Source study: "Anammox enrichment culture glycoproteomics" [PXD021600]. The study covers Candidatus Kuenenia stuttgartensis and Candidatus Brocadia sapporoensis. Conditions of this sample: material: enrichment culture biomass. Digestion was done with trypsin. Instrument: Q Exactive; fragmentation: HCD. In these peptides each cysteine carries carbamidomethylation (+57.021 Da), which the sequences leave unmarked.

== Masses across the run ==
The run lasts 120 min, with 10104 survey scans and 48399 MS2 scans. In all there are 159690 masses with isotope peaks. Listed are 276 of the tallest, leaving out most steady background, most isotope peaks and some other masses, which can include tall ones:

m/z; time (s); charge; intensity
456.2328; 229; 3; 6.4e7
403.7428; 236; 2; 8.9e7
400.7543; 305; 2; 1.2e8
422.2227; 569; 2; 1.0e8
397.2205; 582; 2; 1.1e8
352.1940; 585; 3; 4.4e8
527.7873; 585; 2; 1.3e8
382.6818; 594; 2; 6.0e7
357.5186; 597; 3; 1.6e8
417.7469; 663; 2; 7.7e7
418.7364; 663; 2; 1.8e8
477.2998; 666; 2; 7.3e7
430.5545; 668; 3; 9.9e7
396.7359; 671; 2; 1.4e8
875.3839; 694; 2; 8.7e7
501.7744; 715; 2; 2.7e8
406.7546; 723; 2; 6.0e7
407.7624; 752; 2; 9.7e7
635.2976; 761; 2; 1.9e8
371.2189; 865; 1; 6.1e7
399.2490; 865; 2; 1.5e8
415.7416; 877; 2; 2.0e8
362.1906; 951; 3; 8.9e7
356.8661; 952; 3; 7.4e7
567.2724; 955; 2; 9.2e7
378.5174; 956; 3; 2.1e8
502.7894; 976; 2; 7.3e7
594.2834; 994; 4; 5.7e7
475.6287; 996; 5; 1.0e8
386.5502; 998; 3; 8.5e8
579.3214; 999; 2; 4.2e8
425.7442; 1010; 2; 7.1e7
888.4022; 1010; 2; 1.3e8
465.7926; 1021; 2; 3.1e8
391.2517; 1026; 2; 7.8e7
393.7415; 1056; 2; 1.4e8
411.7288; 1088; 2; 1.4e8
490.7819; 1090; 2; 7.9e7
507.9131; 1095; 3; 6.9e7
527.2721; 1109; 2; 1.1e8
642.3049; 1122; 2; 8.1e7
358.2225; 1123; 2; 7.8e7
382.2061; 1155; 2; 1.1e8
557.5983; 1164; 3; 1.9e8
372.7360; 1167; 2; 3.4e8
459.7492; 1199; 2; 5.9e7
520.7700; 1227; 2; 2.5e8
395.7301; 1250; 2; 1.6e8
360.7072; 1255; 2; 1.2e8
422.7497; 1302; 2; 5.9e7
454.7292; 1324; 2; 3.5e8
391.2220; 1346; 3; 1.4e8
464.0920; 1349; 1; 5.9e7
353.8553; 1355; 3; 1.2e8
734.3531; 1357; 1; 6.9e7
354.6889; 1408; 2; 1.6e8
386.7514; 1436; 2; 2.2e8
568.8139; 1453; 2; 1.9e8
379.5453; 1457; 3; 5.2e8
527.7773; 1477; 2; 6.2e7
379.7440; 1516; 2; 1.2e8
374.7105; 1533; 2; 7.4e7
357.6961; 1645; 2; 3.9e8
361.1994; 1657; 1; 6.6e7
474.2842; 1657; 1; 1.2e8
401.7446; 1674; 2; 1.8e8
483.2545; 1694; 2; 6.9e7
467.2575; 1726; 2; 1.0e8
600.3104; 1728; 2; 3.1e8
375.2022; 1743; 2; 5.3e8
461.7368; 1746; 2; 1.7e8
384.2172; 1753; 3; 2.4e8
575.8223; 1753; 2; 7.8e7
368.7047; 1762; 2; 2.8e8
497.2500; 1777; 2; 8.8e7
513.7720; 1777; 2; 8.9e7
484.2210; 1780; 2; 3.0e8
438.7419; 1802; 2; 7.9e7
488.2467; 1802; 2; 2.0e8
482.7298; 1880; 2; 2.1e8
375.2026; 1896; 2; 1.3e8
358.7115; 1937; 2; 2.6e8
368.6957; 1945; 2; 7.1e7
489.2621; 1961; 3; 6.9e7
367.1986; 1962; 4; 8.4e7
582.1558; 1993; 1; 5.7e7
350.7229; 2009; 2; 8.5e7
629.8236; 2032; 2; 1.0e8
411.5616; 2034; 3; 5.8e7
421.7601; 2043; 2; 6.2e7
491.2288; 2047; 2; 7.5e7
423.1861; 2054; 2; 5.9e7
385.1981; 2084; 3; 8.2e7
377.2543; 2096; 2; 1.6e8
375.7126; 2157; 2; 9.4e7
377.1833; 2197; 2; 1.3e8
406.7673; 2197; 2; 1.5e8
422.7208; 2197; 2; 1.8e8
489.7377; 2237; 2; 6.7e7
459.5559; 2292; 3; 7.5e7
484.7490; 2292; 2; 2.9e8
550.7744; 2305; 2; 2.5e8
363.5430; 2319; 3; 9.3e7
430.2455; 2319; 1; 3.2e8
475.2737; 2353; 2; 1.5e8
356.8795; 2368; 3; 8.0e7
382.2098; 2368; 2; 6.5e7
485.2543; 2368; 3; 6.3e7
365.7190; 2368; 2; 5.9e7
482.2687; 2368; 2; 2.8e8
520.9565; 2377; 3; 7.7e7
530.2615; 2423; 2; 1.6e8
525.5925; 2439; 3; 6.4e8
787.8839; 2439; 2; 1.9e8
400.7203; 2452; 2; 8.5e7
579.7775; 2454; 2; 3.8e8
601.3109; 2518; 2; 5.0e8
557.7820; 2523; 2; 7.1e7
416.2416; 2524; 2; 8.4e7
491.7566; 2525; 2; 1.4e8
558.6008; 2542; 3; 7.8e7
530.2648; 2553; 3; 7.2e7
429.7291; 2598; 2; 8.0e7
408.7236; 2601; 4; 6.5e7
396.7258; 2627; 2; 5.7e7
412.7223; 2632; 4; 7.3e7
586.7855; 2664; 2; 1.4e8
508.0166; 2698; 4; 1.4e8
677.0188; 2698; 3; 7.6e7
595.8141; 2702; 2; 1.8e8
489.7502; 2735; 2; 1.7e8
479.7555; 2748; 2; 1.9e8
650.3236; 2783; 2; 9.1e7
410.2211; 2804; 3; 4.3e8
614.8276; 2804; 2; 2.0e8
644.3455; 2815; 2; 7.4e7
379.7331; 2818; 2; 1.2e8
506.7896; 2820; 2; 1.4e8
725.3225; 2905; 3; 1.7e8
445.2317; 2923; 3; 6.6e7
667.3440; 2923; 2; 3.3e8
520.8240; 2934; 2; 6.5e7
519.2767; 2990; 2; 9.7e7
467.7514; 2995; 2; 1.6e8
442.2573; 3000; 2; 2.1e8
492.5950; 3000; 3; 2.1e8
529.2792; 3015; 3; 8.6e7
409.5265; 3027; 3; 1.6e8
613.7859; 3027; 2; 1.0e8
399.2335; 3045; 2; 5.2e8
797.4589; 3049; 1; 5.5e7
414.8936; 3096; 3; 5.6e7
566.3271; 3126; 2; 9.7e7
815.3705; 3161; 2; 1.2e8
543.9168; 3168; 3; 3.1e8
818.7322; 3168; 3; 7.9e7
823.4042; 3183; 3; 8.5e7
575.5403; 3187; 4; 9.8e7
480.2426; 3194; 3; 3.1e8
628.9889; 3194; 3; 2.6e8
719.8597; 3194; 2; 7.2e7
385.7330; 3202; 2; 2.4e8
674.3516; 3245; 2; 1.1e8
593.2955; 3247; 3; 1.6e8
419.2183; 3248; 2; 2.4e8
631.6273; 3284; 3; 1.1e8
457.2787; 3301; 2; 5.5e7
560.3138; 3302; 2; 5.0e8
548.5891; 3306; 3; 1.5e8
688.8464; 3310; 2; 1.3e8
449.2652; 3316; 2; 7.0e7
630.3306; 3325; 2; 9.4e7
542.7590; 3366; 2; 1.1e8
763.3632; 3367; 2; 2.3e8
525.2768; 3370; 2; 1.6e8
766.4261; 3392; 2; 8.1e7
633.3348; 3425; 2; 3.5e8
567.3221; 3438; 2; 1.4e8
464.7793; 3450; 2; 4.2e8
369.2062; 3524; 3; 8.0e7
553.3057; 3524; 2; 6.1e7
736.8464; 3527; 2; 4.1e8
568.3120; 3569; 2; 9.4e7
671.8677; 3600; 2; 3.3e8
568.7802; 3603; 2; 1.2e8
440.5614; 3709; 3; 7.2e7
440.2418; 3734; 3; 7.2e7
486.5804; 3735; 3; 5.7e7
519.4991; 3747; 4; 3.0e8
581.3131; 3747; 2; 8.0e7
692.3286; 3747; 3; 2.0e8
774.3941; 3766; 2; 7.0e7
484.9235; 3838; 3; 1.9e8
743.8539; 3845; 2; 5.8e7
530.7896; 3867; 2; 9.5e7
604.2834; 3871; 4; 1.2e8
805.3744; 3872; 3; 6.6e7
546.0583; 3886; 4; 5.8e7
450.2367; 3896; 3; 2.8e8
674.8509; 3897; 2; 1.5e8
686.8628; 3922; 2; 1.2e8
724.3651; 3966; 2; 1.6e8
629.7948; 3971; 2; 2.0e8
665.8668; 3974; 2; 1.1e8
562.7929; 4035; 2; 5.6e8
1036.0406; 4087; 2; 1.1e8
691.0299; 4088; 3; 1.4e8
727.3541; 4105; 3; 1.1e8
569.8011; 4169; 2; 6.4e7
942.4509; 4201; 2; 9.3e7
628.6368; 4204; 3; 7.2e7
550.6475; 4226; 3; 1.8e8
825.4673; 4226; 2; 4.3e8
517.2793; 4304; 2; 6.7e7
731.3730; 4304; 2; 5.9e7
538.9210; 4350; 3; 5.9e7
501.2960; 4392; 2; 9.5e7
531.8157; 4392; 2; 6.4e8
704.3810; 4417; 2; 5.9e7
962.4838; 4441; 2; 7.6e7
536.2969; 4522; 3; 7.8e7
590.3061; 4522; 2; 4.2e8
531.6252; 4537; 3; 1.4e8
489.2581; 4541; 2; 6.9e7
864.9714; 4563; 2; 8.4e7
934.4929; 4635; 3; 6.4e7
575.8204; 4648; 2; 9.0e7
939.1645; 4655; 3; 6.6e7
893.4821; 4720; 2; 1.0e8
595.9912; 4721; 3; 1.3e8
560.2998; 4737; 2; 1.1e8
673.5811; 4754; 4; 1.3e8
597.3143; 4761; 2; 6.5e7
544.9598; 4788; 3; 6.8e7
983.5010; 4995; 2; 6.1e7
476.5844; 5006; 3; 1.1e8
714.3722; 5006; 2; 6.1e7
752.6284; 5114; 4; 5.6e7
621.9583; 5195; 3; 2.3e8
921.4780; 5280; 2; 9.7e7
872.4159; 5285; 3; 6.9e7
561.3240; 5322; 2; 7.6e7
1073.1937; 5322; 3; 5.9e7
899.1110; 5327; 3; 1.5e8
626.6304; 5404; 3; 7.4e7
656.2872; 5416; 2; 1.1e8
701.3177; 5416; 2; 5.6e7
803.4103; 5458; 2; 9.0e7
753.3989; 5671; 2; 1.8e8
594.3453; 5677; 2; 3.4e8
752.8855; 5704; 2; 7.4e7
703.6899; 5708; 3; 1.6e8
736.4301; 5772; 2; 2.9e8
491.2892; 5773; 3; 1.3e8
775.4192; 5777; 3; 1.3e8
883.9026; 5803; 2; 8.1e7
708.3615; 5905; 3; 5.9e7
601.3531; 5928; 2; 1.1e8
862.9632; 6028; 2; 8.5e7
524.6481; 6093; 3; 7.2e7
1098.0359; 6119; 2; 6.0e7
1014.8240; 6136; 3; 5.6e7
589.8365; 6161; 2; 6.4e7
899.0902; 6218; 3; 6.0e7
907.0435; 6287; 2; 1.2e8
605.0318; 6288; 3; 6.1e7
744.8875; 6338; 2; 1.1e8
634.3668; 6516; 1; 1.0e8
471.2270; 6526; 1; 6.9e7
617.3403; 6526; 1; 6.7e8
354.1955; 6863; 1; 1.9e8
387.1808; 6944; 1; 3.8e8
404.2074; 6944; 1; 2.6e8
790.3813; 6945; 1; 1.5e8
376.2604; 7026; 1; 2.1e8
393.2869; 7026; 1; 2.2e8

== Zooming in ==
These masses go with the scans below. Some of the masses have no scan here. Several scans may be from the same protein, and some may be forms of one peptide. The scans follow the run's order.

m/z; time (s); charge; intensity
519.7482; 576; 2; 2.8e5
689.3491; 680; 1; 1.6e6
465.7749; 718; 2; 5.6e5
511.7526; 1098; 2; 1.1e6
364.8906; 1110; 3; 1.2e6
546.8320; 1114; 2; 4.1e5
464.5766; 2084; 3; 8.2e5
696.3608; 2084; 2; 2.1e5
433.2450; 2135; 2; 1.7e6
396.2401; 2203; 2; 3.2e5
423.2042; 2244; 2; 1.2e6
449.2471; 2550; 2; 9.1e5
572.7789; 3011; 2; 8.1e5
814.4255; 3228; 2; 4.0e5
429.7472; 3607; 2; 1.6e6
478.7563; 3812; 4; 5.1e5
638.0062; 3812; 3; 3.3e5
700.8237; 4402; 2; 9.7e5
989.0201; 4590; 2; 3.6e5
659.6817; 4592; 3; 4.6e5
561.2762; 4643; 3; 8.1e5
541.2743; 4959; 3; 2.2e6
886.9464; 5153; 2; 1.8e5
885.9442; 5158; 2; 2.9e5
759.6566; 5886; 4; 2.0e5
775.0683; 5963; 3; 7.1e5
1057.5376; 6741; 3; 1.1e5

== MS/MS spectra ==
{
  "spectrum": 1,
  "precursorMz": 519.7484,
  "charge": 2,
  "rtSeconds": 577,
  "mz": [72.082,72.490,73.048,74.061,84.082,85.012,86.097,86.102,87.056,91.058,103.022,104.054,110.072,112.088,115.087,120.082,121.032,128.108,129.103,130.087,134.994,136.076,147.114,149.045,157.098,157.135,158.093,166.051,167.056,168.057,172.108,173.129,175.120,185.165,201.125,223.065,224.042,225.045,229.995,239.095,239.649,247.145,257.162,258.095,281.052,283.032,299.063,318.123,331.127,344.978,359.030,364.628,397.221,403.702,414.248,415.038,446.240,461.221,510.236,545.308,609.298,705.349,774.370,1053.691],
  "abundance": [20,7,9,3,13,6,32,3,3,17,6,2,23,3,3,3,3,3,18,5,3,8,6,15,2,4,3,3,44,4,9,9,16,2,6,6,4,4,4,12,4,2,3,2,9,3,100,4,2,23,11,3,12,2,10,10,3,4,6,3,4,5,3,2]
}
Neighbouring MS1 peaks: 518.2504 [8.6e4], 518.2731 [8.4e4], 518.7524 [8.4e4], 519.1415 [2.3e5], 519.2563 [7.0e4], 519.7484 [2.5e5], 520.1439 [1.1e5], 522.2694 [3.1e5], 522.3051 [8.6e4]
Best candidate: VTNDVTM(ox)SR (prob. 0.90)
Interpreted peaks: 175.12 y1 | 510.24 y4 | 609.30 y5 | 201.13 b2 | 158.09 y1-NH3 | 545.31 y5-CH4SO | 774.37 y7-CH4SO | 173.13 a2 | 72.08 imm V | 74.06 imm T | 87.06 imm N | 104.05 imm M | 112.09 imm R-NH3

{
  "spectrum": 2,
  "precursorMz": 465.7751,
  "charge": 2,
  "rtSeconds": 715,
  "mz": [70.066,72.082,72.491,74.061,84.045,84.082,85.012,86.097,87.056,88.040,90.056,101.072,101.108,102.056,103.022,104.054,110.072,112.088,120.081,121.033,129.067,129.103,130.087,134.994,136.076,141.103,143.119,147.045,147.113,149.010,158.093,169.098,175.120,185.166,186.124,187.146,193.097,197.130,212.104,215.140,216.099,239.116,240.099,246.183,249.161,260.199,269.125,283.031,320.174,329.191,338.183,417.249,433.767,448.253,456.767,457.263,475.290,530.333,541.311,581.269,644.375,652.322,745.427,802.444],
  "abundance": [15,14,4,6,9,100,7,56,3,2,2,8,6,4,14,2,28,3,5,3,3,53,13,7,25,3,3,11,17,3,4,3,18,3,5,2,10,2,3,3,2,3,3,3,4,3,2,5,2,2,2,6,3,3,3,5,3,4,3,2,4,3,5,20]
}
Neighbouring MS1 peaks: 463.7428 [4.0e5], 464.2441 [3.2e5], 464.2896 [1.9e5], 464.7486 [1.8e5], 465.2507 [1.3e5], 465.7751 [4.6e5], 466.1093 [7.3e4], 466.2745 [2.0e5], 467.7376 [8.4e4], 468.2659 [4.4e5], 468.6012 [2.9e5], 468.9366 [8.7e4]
Best candidate: KGTNILER (prob. 0.99)
Interpreted peaks: 175.12 y1 | 417.25 y3 | 530.33 y4 | 644.38 y5 | 745.43 y6 | 802.44 y7 | 186.12 b2 | 158.09 y1-NH3 | 169.10 b2-NH3 | 101.11 a1 | 456.77 precursor-H2O^2+ | 457.26 precursor-NH3^2+ | 74.06 imm T | 84.05 imm E-H2O | 84.08 imm K-NH3 | 86.10 imm L/I | 87.06 imm N | 102.06 imm E | 112.09 imm R-NH3

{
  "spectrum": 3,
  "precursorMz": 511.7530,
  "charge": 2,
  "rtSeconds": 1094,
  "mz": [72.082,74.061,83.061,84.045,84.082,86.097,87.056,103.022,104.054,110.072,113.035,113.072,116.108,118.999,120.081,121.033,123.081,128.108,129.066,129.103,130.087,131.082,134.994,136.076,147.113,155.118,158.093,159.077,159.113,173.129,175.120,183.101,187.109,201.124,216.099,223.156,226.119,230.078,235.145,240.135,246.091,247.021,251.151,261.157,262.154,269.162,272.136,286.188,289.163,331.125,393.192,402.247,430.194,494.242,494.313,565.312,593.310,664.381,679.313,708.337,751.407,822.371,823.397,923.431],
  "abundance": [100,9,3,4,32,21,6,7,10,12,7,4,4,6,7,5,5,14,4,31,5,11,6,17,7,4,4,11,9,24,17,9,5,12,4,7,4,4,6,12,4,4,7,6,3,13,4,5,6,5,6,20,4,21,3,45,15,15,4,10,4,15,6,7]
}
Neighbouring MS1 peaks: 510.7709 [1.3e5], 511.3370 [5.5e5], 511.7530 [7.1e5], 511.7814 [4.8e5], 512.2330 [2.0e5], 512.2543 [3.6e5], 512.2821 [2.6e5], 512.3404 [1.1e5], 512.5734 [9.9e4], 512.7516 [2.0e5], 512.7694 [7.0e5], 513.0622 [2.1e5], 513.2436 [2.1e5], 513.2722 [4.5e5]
Against scan 1, this peptide measures about 15.99 Da lighter. The peaks in common include that scan's b2 and y1. Shifted by that mass: scan 1's y4 to 494.24, y5 to 593.31.
Best candidate: VTNDVTMSR (prob. 0.99)
Interpreted peaks: 175.12 y1 | 262.15 y2 | 393.19 y3 | 494.24 y4 | 593.31 y5 | 708.34 y6 | 822.37 y7 | 923.43 y8 | 201.12 b2 | 430.19 b4 | 158.09 y1-NH3 | 173.13 a2 | 331.13 int. TND | 72.08 imm V | 74.06 imm T | 87.06 imm N | 104.05 imm M

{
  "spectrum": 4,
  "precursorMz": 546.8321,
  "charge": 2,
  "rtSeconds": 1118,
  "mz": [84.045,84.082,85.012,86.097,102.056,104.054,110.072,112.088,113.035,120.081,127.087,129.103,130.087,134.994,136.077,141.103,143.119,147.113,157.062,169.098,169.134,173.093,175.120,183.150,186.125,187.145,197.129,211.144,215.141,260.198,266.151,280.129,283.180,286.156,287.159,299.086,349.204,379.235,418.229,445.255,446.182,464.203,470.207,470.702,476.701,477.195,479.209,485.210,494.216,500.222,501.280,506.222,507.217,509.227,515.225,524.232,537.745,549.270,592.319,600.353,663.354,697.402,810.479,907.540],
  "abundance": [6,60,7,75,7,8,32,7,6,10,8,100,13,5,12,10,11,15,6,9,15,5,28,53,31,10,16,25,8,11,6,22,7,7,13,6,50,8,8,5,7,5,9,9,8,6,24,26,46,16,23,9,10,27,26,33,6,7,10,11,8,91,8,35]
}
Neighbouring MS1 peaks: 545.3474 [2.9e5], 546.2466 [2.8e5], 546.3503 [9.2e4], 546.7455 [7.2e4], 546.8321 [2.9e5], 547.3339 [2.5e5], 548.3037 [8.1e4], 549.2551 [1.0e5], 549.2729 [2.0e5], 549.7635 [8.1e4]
Best candidate: GKPLPVGPTAR (prob. 0.99)
Interpreted peaks: 175.12 y1 | 501.28 y5 | 600.35 y6 | 697.40 y7 | 349.20 y7^2+ | 810.48 y8 | 907.54 y9 | 186.13 b2 | 283.18 b3 | 169.10 b2-NH3 | 266.15 b3-NH3 | 379.24 b4-NH3 | 84.08 imm K-NH3 | 86.10 imm L/I | 112.09 imm R-NH3

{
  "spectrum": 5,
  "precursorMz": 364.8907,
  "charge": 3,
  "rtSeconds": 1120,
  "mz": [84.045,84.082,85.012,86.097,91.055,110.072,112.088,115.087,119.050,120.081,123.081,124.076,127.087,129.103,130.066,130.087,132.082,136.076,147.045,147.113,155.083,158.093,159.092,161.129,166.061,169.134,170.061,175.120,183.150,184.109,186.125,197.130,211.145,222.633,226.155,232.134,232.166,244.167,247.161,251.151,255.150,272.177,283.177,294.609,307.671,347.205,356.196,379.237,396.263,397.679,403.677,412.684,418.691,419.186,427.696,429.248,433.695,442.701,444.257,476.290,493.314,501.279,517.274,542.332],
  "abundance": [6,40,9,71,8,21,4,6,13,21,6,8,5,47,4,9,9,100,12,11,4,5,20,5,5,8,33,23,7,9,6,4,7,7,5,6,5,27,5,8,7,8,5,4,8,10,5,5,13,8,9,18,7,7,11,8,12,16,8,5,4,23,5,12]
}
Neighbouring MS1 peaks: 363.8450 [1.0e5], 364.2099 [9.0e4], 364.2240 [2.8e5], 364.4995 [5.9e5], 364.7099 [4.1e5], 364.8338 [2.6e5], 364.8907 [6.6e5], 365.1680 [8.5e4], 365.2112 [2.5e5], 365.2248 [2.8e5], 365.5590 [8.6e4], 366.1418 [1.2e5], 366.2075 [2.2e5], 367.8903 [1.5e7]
The same neutral mass as scan 4, at another charge and at about the same time. Shared peaks include scan 4's b2, b3, y1 and y5.
Best candidate: GKPLPVGPTAR (prob. 0.99)
Interpreted peaks: 175.12 y1 | 347.21 y3 | 444.26 y4 | 222.63 y4^2+ | 501.28 y5 | 186.13 b2 | 283.18 b3 | 396.26 b4 | 493.31 b5 | 247.16 b5^2+ | 158.09 y1-NH3 | 379.24 b4-NH3 | 476.29 b5-NH3 | 84.08 imm K-NH3 | 86.10 imm L/I | 112.09 imm R-NH3

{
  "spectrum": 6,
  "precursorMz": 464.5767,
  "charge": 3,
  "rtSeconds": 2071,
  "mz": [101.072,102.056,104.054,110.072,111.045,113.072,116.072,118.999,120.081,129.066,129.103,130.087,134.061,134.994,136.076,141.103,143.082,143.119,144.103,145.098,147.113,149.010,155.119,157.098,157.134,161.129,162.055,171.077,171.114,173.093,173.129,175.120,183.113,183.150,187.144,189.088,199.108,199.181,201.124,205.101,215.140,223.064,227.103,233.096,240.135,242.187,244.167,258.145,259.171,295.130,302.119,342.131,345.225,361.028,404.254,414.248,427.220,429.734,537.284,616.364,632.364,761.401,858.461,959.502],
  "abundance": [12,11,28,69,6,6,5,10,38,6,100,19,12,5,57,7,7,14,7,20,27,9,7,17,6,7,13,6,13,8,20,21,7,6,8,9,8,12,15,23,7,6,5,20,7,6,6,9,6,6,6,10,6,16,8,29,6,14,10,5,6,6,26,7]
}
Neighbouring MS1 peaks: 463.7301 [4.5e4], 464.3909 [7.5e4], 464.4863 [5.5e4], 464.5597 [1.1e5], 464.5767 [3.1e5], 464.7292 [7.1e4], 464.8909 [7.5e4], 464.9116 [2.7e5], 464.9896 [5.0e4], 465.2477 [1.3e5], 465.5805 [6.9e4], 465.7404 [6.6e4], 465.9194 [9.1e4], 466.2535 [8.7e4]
Best candidate: LSTMTPEDIKEK (prob. 0.99)
Interpreted peaks: 147.11 y1 | 404.25 y3 | 259.17 y4^2+ | 632.36 y5 | 761.40 y6 | 858.46 y7 | 429.73 y7^2+ | 959.50 y8 | 201.12 b2 | 129.10 y1-H2O | 130.09 y1-NH3 | 258.15 y2-H2O | 183.11 b2-H2O | 173.13 a2 | 342.13 int. PED | 102.06 imm E | 104.05 imm M

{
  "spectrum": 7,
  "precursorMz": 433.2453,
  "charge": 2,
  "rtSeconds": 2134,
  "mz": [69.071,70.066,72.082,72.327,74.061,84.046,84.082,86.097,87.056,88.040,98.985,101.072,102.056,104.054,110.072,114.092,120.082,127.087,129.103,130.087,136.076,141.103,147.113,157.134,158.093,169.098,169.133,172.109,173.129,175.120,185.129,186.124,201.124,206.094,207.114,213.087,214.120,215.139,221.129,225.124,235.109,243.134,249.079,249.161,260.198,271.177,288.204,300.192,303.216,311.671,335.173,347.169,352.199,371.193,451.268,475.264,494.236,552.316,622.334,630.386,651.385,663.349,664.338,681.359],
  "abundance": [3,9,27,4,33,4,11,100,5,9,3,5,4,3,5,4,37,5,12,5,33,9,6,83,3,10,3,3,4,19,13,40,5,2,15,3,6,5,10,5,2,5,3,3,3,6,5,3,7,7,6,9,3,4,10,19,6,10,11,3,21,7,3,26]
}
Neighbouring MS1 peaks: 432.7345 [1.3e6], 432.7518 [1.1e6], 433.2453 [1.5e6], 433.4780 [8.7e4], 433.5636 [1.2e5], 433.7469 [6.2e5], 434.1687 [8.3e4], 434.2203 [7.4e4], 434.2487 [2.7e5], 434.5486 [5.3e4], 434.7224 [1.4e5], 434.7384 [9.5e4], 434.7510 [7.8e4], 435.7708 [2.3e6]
Best candidate: AIETYIR (prob. 0.98)
Interpreted peaks: 175.12 y1 | 288.20 y2 | 451.27 y3 | 552.32 y4 | 681.36 y5 | 185.13 b2 | 158.09 y1-NH3 | 271.18 y2-NH3 | 663.35 y5-H2O | 664.34 y5-NH3 | 157.13 a2 | 215.14 int. IE-CO | 225.12 int. IE-H2O | 243.13 int. IE | 74.06 imm T | 84.05 imm E-H2O | 86.10 imm L/I | 102.06 imm E | 136.08 imm Y

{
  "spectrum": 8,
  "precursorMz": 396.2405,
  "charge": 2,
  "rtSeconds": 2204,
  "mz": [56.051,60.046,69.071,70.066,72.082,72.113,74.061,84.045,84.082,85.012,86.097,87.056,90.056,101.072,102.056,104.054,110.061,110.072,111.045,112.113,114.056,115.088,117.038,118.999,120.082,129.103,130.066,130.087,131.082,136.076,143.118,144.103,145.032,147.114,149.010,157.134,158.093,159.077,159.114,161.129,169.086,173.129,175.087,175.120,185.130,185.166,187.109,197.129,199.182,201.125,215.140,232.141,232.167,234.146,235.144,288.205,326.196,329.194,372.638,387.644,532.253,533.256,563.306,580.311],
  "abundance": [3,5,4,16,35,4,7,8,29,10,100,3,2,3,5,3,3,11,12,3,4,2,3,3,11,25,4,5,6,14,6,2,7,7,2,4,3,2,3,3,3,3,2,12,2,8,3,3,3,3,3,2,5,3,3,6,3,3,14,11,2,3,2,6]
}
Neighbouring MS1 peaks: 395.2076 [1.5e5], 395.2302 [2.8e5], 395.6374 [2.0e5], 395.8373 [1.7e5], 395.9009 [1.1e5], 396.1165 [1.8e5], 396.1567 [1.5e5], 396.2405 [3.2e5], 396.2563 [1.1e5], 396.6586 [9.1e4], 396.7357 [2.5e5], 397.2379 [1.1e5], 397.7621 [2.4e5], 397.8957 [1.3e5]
Best candidate: unknown

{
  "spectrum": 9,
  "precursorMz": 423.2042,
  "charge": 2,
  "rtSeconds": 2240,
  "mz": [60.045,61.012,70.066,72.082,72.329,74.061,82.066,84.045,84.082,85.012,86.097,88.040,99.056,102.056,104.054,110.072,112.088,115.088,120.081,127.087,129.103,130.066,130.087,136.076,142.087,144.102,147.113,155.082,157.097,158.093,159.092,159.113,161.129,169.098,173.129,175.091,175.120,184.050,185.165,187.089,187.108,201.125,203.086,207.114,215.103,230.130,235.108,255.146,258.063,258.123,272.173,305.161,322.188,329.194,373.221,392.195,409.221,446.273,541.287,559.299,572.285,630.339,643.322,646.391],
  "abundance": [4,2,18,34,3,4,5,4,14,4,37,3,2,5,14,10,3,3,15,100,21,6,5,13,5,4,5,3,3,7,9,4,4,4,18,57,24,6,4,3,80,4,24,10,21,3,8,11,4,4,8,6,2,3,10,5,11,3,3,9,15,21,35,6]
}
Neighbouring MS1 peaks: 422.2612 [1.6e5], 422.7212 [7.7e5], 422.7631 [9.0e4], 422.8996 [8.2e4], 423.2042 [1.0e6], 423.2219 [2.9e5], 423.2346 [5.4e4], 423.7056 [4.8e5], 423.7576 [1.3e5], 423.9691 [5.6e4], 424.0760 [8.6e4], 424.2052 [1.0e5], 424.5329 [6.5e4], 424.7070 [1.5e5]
Best candidate: AMAYSFR (prob. 0.99)
Interpreted peaks: 175.12 y1 | 322.19 y2 | 409.22 y3 | 572.29 y4 | 643.32 y5 | 203.09 b2 | 158.09 y1-NH3 | 305.16 y2-NH3 | 392.20 y3-NH3 | 175.09 a2 | 60.05 imm S | 104.05 imm M | 112.09 imm R-NH3 | 120.08 imm F | 136.08 imm Y

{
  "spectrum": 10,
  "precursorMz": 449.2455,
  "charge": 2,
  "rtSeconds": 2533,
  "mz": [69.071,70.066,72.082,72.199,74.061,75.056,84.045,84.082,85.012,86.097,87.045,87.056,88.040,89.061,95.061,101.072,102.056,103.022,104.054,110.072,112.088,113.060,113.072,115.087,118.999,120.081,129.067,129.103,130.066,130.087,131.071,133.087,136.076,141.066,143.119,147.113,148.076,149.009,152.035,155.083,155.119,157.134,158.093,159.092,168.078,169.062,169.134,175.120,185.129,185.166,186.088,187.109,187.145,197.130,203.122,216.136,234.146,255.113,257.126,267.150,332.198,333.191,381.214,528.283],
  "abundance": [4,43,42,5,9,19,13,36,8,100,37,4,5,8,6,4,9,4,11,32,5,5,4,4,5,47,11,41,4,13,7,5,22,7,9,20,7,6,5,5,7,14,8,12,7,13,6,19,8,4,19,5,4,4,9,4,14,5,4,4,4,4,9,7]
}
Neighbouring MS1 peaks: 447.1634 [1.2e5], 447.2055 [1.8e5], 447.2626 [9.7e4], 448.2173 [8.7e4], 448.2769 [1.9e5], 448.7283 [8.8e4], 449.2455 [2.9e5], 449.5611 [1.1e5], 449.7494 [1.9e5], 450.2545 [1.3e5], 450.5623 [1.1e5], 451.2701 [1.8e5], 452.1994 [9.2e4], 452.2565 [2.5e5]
Best candidate: GQAIFFSK (prob. 0.99)
Interpreted peaks: 147.11 y1 | 234.15 y2 | 381.21 y3 | 528.28 y4 | 186.09 b2 | 257.13 b3 | 129.10 y1-H2O | 130.09 y1-NH3 | 216.14 y2-H2O | 168.08 b2-H2O | 169.06 b2-NH3 | 158.09 a2 | 332.20 int. AIF | 84.05 imm Q-NH3 | 84.08 imm K-NH3 | 86.10 imm L/I | 101.07 imm Q | 120.08 imm F

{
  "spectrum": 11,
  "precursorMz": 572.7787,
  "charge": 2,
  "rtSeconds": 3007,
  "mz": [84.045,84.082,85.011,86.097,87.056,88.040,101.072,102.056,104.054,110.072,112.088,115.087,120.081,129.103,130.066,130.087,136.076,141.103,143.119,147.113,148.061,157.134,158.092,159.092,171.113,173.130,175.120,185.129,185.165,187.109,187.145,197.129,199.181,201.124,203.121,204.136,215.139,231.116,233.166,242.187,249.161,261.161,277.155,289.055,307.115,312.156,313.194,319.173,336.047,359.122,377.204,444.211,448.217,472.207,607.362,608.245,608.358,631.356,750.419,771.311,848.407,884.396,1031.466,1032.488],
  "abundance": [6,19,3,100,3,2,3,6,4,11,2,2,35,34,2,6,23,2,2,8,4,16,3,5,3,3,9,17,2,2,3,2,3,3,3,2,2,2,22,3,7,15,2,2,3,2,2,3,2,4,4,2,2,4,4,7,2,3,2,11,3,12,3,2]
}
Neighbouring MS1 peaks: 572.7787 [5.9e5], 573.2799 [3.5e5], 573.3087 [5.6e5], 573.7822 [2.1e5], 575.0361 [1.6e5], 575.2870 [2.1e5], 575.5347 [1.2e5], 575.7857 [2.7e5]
Best candidate: IFLYCESGR (prob. 0.99)
Interpreted peaks: 175.12 y1 | 319.17 y3 | 448.22 y4 | 608.25 y5 | 771.31 y6 | 884.40 y7 | 1031.47 y8 | 261.16 b2 | 158.09 y1-NH3 | 233.17 a2 | 249.16 int. LY-CO | 277.16 int. LY | 84.05 imm E-H2O | 86.10 imm L/I | 102.06 imm E | 112.09 imm R-NH3 | 120.08 imm F | 136.08 imm Y

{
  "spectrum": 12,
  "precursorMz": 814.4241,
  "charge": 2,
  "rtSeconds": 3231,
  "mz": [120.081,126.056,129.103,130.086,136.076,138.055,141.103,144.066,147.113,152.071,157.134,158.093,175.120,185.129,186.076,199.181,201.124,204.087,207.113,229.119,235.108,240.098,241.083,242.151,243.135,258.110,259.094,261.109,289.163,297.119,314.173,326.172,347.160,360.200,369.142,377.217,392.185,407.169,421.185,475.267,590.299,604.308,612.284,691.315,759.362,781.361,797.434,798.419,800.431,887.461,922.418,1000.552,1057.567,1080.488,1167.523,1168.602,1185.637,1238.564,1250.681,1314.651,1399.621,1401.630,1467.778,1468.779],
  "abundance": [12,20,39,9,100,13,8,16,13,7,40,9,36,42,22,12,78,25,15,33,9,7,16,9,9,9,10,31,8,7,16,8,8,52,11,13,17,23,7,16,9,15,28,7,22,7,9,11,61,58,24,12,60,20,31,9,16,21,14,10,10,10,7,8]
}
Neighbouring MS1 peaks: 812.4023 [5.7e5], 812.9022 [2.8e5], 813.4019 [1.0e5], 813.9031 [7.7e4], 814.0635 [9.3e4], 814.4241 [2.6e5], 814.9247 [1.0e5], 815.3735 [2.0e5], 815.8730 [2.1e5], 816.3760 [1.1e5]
Best candidate: ALEEQGLSPVESVNR (prob. 0.99)
Interpreted peaks: 175.12 y1 | 289.16 y2 | 475.27 y4 | 604.31 y5 | 800.43 y7 | 887.46 y8 | 1000.55 y9 | 1057.57 y10 | 1185.64 y11 | 185.13 b2 | 314.17 b3 | 158.09 y1-NH3 | 1168.60 y11-NH3 | 157.13 a2 | 326.17 int. PVE
Likely also present: DIYASGTYFHDGGAR (2+, m/z 815.37): 229.12 b2 | 360.20 y4 | 392.19 b3 | 612.28 y6 | 759.36 y7 | 922.42 y8 | 1080.49 y10 | 1167.52 y11 | 1238.56 y12 | 1401.63 y13

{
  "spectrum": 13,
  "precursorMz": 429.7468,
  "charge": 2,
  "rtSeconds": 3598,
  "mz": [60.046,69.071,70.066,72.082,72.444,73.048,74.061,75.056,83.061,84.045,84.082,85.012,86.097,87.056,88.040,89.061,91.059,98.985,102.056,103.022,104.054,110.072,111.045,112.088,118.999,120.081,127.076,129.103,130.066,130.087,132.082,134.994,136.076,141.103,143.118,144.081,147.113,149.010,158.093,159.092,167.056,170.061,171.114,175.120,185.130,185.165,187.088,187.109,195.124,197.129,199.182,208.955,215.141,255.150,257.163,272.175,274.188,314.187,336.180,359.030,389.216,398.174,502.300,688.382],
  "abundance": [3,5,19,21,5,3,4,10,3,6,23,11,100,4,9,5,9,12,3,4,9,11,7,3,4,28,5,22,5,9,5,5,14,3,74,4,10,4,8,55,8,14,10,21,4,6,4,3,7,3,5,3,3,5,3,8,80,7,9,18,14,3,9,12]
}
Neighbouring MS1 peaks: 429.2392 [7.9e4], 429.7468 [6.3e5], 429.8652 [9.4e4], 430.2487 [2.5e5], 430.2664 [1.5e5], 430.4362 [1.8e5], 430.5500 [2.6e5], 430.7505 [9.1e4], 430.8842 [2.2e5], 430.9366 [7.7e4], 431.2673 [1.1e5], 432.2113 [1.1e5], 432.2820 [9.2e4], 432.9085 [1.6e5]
Best candidate: GIWIDVR (prob. 0.95)
Interpreted peaks: 175.12 y1 | 274.19 y2 | 389.22 y3 | 502.30 y4 | 688.38 y5 | 171.11 b2 | 158.09 y1-NH3 | 257.16 y2-NH3 | 336.18 y5-NH3^2+ | 143.12 a2 | 72.08 imm V | 86.10 imm L/I | 88.04 imm D | 112.09 imm R-NH3 | 159.09 imm W

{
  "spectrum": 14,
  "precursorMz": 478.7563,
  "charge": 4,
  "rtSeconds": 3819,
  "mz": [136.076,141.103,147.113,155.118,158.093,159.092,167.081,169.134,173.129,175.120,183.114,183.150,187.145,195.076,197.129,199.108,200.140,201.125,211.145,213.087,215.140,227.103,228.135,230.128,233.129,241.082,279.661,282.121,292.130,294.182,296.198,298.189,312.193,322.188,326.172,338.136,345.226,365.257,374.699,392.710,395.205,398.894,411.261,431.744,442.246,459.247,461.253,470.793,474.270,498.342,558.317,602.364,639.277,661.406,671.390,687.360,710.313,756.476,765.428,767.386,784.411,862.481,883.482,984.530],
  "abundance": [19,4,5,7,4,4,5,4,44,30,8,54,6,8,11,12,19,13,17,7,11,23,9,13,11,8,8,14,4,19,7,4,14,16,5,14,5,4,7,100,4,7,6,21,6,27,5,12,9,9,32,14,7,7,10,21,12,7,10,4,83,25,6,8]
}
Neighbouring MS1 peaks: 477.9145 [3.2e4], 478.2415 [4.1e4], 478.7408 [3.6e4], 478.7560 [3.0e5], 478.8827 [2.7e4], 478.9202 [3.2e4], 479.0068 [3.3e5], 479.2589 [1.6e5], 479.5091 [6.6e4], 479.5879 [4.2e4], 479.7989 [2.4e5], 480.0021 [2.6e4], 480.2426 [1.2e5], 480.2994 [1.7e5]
Best candidate: SGHIEDAINIPYKEIGR (prob. 0.99)
Interpreted peaks: 175.12 y1 | 345.23 y3 | 474.27 y4 | 602.36 y5 | 765.43 y6 | 862.48 y7 | 431.74 y7^2+ | 282.12 b3 | 395.21 b4 | 639.28 b6 | 710.31 b7 | 158.09 y1-NH3 | 136.08 imm Y

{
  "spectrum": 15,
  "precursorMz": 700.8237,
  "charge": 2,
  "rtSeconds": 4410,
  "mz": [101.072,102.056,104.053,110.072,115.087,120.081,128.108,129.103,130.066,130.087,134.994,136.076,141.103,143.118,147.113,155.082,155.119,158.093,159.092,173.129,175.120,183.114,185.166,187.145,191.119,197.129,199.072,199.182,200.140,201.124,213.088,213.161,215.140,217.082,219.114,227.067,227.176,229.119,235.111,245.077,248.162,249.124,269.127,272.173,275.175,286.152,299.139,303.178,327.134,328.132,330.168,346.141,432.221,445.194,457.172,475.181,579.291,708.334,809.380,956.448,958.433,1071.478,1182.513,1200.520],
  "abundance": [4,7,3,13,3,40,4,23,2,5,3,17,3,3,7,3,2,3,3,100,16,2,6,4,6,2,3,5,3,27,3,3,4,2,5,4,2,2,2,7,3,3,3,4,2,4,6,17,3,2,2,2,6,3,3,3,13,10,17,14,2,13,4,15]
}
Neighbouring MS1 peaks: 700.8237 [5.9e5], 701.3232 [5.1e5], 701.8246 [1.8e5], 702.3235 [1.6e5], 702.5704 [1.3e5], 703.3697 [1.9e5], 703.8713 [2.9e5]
Best candidate: SIEDFTEFEQR (prob. 0.99)
Interpreted peaks: 175.12 y1 | 303.18 y2 | 432.22 y3 | 579.29 y4 | 708.33 y5 | 809.38 y6 | 956.45 y7 | 1071.48 y8 | 1200.52 y9 | 201.12 b2 | 330.17 b3 | 445.19 b4 | 158.09 y1-NH3 | 286.15 y2-NH3 | 1182.51 y9-H2O | 183.11 b2-H2O | 173.13 a2 | 217.08 int. ED-CO | 227.07 int. ED-H2O | 245.08 int. ED | 249.12 int. FT | 101.07 imm Q | 102.06 imm E | 120.08 imm F

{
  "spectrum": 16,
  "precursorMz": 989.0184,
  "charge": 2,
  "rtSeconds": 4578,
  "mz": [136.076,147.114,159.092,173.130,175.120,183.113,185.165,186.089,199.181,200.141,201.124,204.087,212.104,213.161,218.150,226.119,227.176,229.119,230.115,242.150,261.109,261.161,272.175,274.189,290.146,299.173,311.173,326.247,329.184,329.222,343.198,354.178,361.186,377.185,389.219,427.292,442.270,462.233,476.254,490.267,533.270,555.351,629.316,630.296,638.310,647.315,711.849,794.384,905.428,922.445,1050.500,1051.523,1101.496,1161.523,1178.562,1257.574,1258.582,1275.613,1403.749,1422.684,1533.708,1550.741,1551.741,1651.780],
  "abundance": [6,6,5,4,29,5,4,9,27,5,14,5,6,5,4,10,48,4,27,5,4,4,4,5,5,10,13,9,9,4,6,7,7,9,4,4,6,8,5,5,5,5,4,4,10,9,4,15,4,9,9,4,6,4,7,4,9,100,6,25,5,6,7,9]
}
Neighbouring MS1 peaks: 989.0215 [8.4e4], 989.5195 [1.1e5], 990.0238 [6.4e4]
Best candidate: LLVTQFPQQQFNATADR (prob. 0.99)
Interpreted peaks: 175.12 y1 | 290.15 y2 | 361.19 y3 | 462.23 y4 | 533.27 y5 | 647.32 y6 | 794.38 y7 | 922.45 y8 | 1050.50 y9 | 1178.56 y10 | 1275.61 y11 | 638.31 y11^2+ | 1422.68 y12 | 711.85 y12^2+ | 1550.74 y13 | 1651.78 y14 | 227.18 b2 | 326.25 b3 | 427.29 b4 | 555.35 b5 | 1161.52 y10-NH3 | 1258.58 y11-NH3 | 1533.71 y13-NH3 | 199.18 a2 | 173.13 int. VT-CO | 183.11 int. VT-H2O | 185.17 int. LV-CO | 186.09 int. NA | 201.12 int. VT | 212.10 int. TQ-H2O | 213.16 int. LV | 226.12 int. PQ | 230.12 int. TQ | 311.17 int. VTQ-H2O | 329.18 int. VTQ | 354.18 int. PQQ | 377.19 int. TQF | 442.27 int. LVTQ | 476.25 int. VTQF | 1551.74 y13 M+1

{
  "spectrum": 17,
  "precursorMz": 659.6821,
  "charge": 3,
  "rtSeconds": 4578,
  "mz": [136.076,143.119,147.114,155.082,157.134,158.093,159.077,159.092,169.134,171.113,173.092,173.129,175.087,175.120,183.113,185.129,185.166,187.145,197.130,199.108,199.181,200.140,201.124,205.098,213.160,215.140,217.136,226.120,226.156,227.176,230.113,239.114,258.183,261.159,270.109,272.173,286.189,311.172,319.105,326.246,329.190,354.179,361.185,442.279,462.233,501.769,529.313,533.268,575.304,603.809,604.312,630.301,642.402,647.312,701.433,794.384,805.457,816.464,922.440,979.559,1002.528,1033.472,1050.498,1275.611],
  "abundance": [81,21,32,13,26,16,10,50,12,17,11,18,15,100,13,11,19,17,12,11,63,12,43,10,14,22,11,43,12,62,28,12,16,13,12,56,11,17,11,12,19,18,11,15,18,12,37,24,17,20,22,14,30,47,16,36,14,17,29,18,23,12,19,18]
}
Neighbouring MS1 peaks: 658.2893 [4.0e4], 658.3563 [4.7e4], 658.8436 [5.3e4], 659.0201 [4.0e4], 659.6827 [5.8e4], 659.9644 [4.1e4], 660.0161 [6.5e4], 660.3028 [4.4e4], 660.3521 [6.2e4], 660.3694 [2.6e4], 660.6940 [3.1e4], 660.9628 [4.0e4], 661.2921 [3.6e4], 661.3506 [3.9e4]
The same neutral mass as scan 16, in a different charge state and at about the same time. Shared peaks include that scan's y3, y4, y5, y6, y7, y8, y9 and y11.
Best candidate: LLVTQFPQQQFNATADR (prob. 0.99)
Interpreted peaks: 175.12 y1 | 361.19 y3 | 462.23 y4 | 533.27 y5 | 647.31 y6 | 794.38 y7 | 922.44 y8 | 1050.50 y9 | 1275.61 y11 | 227.18 b2 | 326.25 b3 | 158.09 y1-NH3 | 1033.47 y9-NH3 | 199.18 a2 | 354.18 int. PQQ

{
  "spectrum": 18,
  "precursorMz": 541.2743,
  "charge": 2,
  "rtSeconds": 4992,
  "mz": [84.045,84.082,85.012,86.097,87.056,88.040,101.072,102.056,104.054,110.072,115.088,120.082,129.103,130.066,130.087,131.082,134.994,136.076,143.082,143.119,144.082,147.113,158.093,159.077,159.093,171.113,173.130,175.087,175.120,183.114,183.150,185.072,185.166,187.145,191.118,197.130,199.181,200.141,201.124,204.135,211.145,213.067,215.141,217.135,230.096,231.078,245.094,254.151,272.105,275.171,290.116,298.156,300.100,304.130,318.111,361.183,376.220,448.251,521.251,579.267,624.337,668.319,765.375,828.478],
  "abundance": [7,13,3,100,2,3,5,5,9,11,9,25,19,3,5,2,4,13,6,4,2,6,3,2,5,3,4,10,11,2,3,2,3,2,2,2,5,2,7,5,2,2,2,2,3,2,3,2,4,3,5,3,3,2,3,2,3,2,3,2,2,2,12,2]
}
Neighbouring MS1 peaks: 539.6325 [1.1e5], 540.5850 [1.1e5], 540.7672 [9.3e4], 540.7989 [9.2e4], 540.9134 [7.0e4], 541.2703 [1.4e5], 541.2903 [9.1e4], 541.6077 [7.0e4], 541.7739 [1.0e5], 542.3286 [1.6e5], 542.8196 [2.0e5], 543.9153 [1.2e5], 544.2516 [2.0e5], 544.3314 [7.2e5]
Best candidate: no confident match

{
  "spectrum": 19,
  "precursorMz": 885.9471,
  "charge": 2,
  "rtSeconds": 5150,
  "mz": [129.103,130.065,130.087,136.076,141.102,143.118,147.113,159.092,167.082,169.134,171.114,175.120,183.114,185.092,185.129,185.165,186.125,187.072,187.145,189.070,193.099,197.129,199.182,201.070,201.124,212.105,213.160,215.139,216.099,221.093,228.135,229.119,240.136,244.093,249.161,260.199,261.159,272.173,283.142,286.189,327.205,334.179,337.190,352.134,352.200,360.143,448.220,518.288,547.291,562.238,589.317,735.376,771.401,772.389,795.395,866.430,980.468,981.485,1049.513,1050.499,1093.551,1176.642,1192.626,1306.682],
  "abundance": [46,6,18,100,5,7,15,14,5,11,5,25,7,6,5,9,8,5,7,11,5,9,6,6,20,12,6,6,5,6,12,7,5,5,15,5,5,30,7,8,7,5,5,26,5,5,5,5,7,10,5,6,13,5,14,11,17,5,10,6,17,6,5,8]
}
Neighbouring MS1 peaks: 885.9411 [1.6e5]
Best candidate: MGYLNVINAGGYEEIK (prob. 0.99)
Interpreted peaks: 147.11 y1 | 260.20 y2 | 518.29 y4 | 795.40 y7 | 866.43 y8 | 980.47 y9 | 1093.55 y10 | 1192.63 y11 | 1306.68 y12 | 189.07 b2 | 352.13 b3 | 129.10 y1-H2O | 130.09 y1-NH3 | 562.24 b5-NH3 | 327.21 int. LNV | 334.18 int. GYL | 448.22 int. GYLN | 136.08 imm Y

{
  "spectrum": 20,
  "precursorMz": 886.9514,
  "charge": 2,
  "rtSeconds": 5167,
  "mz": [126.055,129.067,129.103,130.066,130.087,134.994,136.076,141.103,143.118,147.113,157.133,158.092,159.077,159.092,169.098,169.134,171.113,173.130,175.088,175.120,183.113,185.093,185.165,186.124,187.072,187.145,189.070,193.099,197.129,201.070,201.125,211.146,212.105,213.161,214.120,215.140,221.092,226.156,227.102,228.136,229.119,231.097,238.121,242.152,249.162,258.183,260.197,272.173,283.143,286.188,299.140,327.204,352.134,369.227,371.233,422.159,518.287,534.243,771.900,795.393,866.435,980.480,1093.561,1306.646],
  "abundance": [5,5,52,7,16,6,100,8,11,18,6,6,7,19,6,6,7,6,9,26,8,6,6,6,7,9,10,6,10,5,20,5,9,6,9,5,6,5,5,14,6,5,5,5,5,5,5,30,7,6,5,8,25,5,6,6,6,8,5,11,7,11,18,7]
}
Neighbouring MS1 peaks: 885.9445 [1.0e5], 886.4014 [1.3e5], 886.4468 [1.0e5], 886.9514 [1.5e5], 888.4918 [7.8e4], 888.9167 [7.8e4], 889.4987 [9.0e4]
Best candidate: MGYLNVINAGGYEEIK as its M+2 isotope (prob. 0.98)
Interpreted peaks: 147.11 y1 | 260.20 y2 | 518.29 y4 | 795.39 y7 | 866.44 y8 | 980.48 y9 | 1093.56 y10 | 1306.65 y12 | 189.07 b2 | 352.13 b3 | 129.10 y1-H2O | 130.09 y1-NH3 | 371.23 y3-H2O | 327.20 int. LNV | 422.16 int. YEE | 136.08 imm Y

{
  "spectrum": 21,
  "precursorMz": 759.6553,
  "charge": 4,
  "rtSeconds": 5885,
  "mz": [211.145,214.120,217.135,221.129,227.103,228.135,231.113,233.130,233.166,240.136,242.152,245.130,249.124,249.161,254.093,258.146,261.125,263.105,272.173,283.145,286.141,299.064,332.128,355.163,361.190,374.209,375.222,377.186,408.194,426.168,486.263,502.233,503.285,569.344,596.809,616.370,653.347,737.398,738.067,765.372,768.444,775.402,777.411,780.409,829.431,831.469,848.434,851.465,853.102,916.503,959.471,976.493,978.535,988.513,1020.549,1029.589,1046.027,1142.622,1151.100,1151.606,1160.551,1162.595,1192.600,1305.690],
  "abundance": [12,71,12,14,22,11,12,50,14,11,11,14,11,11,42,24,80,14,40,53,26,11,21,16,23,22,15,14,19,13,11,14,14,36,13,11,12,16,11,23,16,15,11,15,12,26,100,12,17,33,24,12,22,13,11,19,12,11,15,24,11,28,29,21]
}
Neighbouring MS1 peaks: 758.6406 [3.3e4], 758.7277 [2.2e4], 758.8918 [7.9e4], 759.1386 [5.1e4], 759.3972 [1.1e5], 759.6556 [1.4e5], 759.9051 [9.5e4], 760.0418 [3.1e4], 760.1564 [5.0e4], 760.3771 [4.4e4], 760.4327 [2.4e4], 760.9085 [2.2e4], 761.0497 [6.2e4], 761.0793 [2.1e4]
Best candidate: NVFPYLPLPHPNHATGGMLFSQIQVEK as its M+1 isotope (prob. 0.90)
Interpreted peaks: 375.22 y3 | 503.29 y4 | 616.37 y5 | 831.47 y7 | 978.54 y8 | 1046.03 y19^2+ | 1151.10 y21^2+ | 214.12 b2 | 361.19 b3 | 258.15 y2-H2O | 486.26 y4-NH3 | 1151.61 y21^2+ M+1

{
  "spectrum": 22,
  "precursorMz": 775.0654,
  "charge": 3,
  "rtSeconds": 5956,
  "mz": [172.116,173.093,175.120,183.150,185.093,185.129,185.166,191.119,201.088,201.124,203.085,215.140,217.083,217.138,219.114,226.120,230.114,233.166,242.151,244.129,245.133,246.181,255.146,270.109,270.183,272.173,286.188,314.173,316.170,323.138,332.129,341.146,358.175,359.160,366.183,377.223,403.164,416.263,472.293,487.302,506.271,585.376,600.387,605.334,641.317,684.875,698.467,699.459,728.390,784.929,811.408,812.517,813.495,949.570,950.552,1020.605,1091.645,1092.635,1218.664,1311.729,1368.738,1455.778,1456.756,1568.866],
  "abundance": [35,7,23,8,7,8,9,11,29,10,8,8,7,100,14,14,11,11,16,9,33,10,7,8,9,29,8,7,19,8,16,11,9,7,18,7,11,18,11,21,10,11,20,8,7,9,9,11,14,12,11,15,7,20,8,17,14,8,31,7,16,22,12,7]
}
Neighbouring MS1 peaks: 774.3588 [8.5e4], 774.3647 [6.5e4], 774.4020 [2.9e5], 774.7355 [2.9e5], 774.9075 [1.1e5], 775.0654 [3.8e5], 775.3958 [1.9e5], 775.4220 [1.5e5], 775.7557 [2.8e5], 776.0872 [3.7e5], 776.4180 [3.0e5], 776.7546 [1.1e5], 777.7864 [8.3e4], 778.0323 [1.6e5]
Best candidate: MLAEMAVNDKPAFANLVEMVK as its M+2 isotope (prob. 0.80) / MLAEMAVN(deam)DKPAFANLVEMVK as its M+1 isotope (prob. 0.10)
Either deamidation, or the instrument picked a heavier isotope.
Interpreted peaks under the best match: 246.18 y2 | 377.22 y3 | 506.27 y4 | 605.33 y5 | 1218.66 y11 | 245.13 b2 | 316.17 b3 | 217.14 a2 | 314.17 int. LAE | 332.13 int. AEM | 358.18 int. NDK | 403.16 int. AEMA

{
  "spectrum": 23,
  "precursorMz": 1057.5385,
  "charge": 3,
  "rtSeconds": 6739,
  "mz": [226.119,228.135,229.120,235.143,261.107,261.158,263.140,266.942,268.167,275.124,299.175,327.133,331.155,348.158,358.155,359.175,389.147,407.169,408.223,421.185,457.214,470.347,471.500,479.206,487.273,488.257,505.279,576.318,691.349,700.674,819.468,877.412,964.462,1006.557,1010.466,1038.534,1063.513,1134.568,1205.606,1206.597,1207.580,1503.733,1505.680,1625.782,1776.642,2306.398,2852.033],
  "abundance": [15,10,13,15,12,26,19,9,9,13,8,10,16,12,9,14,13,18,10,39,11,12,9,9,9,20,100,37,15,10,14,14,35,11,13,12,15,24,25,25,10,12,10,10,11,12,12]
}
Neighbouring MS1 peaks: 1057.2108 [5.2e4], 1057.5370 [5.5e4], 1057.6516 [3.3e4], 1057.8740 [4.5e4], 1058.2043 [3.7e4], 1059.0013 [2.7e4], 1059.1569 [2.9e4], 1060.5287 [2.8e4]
Best candidate: none found

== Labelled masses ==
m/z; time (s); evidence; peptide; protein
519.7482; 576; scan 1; VTNDVTM(ox)SR; Diheme cytochrome c (Q1Q516)
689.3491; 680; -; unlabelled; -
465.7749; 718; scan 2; KGTNILER; Diheme cytochrome c (Q1Q516)
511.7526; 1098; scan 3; VTNDVTMSR; Diheme cytochrome c (Q1Q516)
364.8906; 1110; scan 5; GKPLPVGPTAR; Diheme cytochrome c (Q1Q516)
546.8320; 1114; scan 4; GKPLPVGPTAR; Diheme cytochrome c (Q1Q516)
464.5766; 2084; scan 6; LSTMTPEDIKEK; Diheme cytochrome c (Q1Q516)
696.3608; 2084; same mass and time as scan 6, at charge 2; LSTMTPEDIKEK; Diheme cytochrome c (Q1Q516)
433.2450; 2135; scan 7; AIETYIR; rplT
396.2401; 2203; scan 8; unlabelled; -
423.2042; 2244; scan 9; AMAYSFR; rplT
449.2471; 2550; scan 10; GQAIFFSK; Diheme cytochrome c (Q1Q516)
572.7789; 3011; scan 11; IFLYCESGR; pspE
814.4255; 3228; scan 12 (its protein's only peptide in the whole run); ALEEQGLSPVESVNR; Uncharacterized protein (Q1Q4B6) (rests on one peptide)
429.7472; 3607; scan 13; GIWIDVR; pspE
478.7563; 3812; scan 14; SGHIEDAINIPYKEIGR; pspE
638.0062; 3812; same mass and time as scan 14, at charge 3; SGHIEDAINIPYKEIGR; pspE
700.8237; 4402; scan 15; SIEDFTEFEQR; Diheme cytochrome c (Q1Q516)
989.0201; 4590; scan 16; LLVTQFPQQQFNATADR; Diheme cytochrome c (Q1Q516)
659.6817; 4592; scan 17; LLVTQFPQQQFNATADR; Diheme cytochrome c (Q1Q516)
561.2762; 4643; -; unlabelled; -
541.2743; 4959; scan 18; unlabelled; -
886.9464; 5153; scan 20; MGYLNVINAGGYEEIK as its M+2 isotope; pspE
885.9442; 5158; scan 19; MGYLNVINAGGYEEIK; pspE
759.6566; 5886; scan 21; NVFPYLPLPHPNHATGGMLFSQIQVEK as its M+1 isotope; Diheme cytochrome c (Q1Q516)
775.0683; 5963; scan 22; MLAEMAVNDKPAFANLVEMVK as its M+2 isotope (uncertain); rplT
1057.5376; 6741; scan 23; unlabelled; -

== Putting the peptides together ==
- Scans 1, 2, 3, 4, 5, 6, 10, 15, 16, 17 and 21: 8 peptides of Diheme cytochrome c (KsCSTR_31120, Q1Q516, Kuenenia stuttgartiensis). These scans cover residues 87-106, 116-154, 219-235, 296-306, 320-327 and 367-374 of its 469 residues.
- Scans 7, 9 and 22: 3 peptides of Large ribosomal subunit protein bL20 (rplT, Q1Q3Z8, Kuenenia stuttgartiensis). These scans cover residues 34-47 and 93-113 of its 120 residues.
- Scans 11, 13, 14, 19 and 20: 4 peptides of Strongly similar to rhodanese sulfur transferase and phage shock protein pspE (pspE, Q1Q340, Kuenenia stuttgartiensis). These scans cover residues 32-38, 45-61, 74-82 and 94-109 of its 116 residues.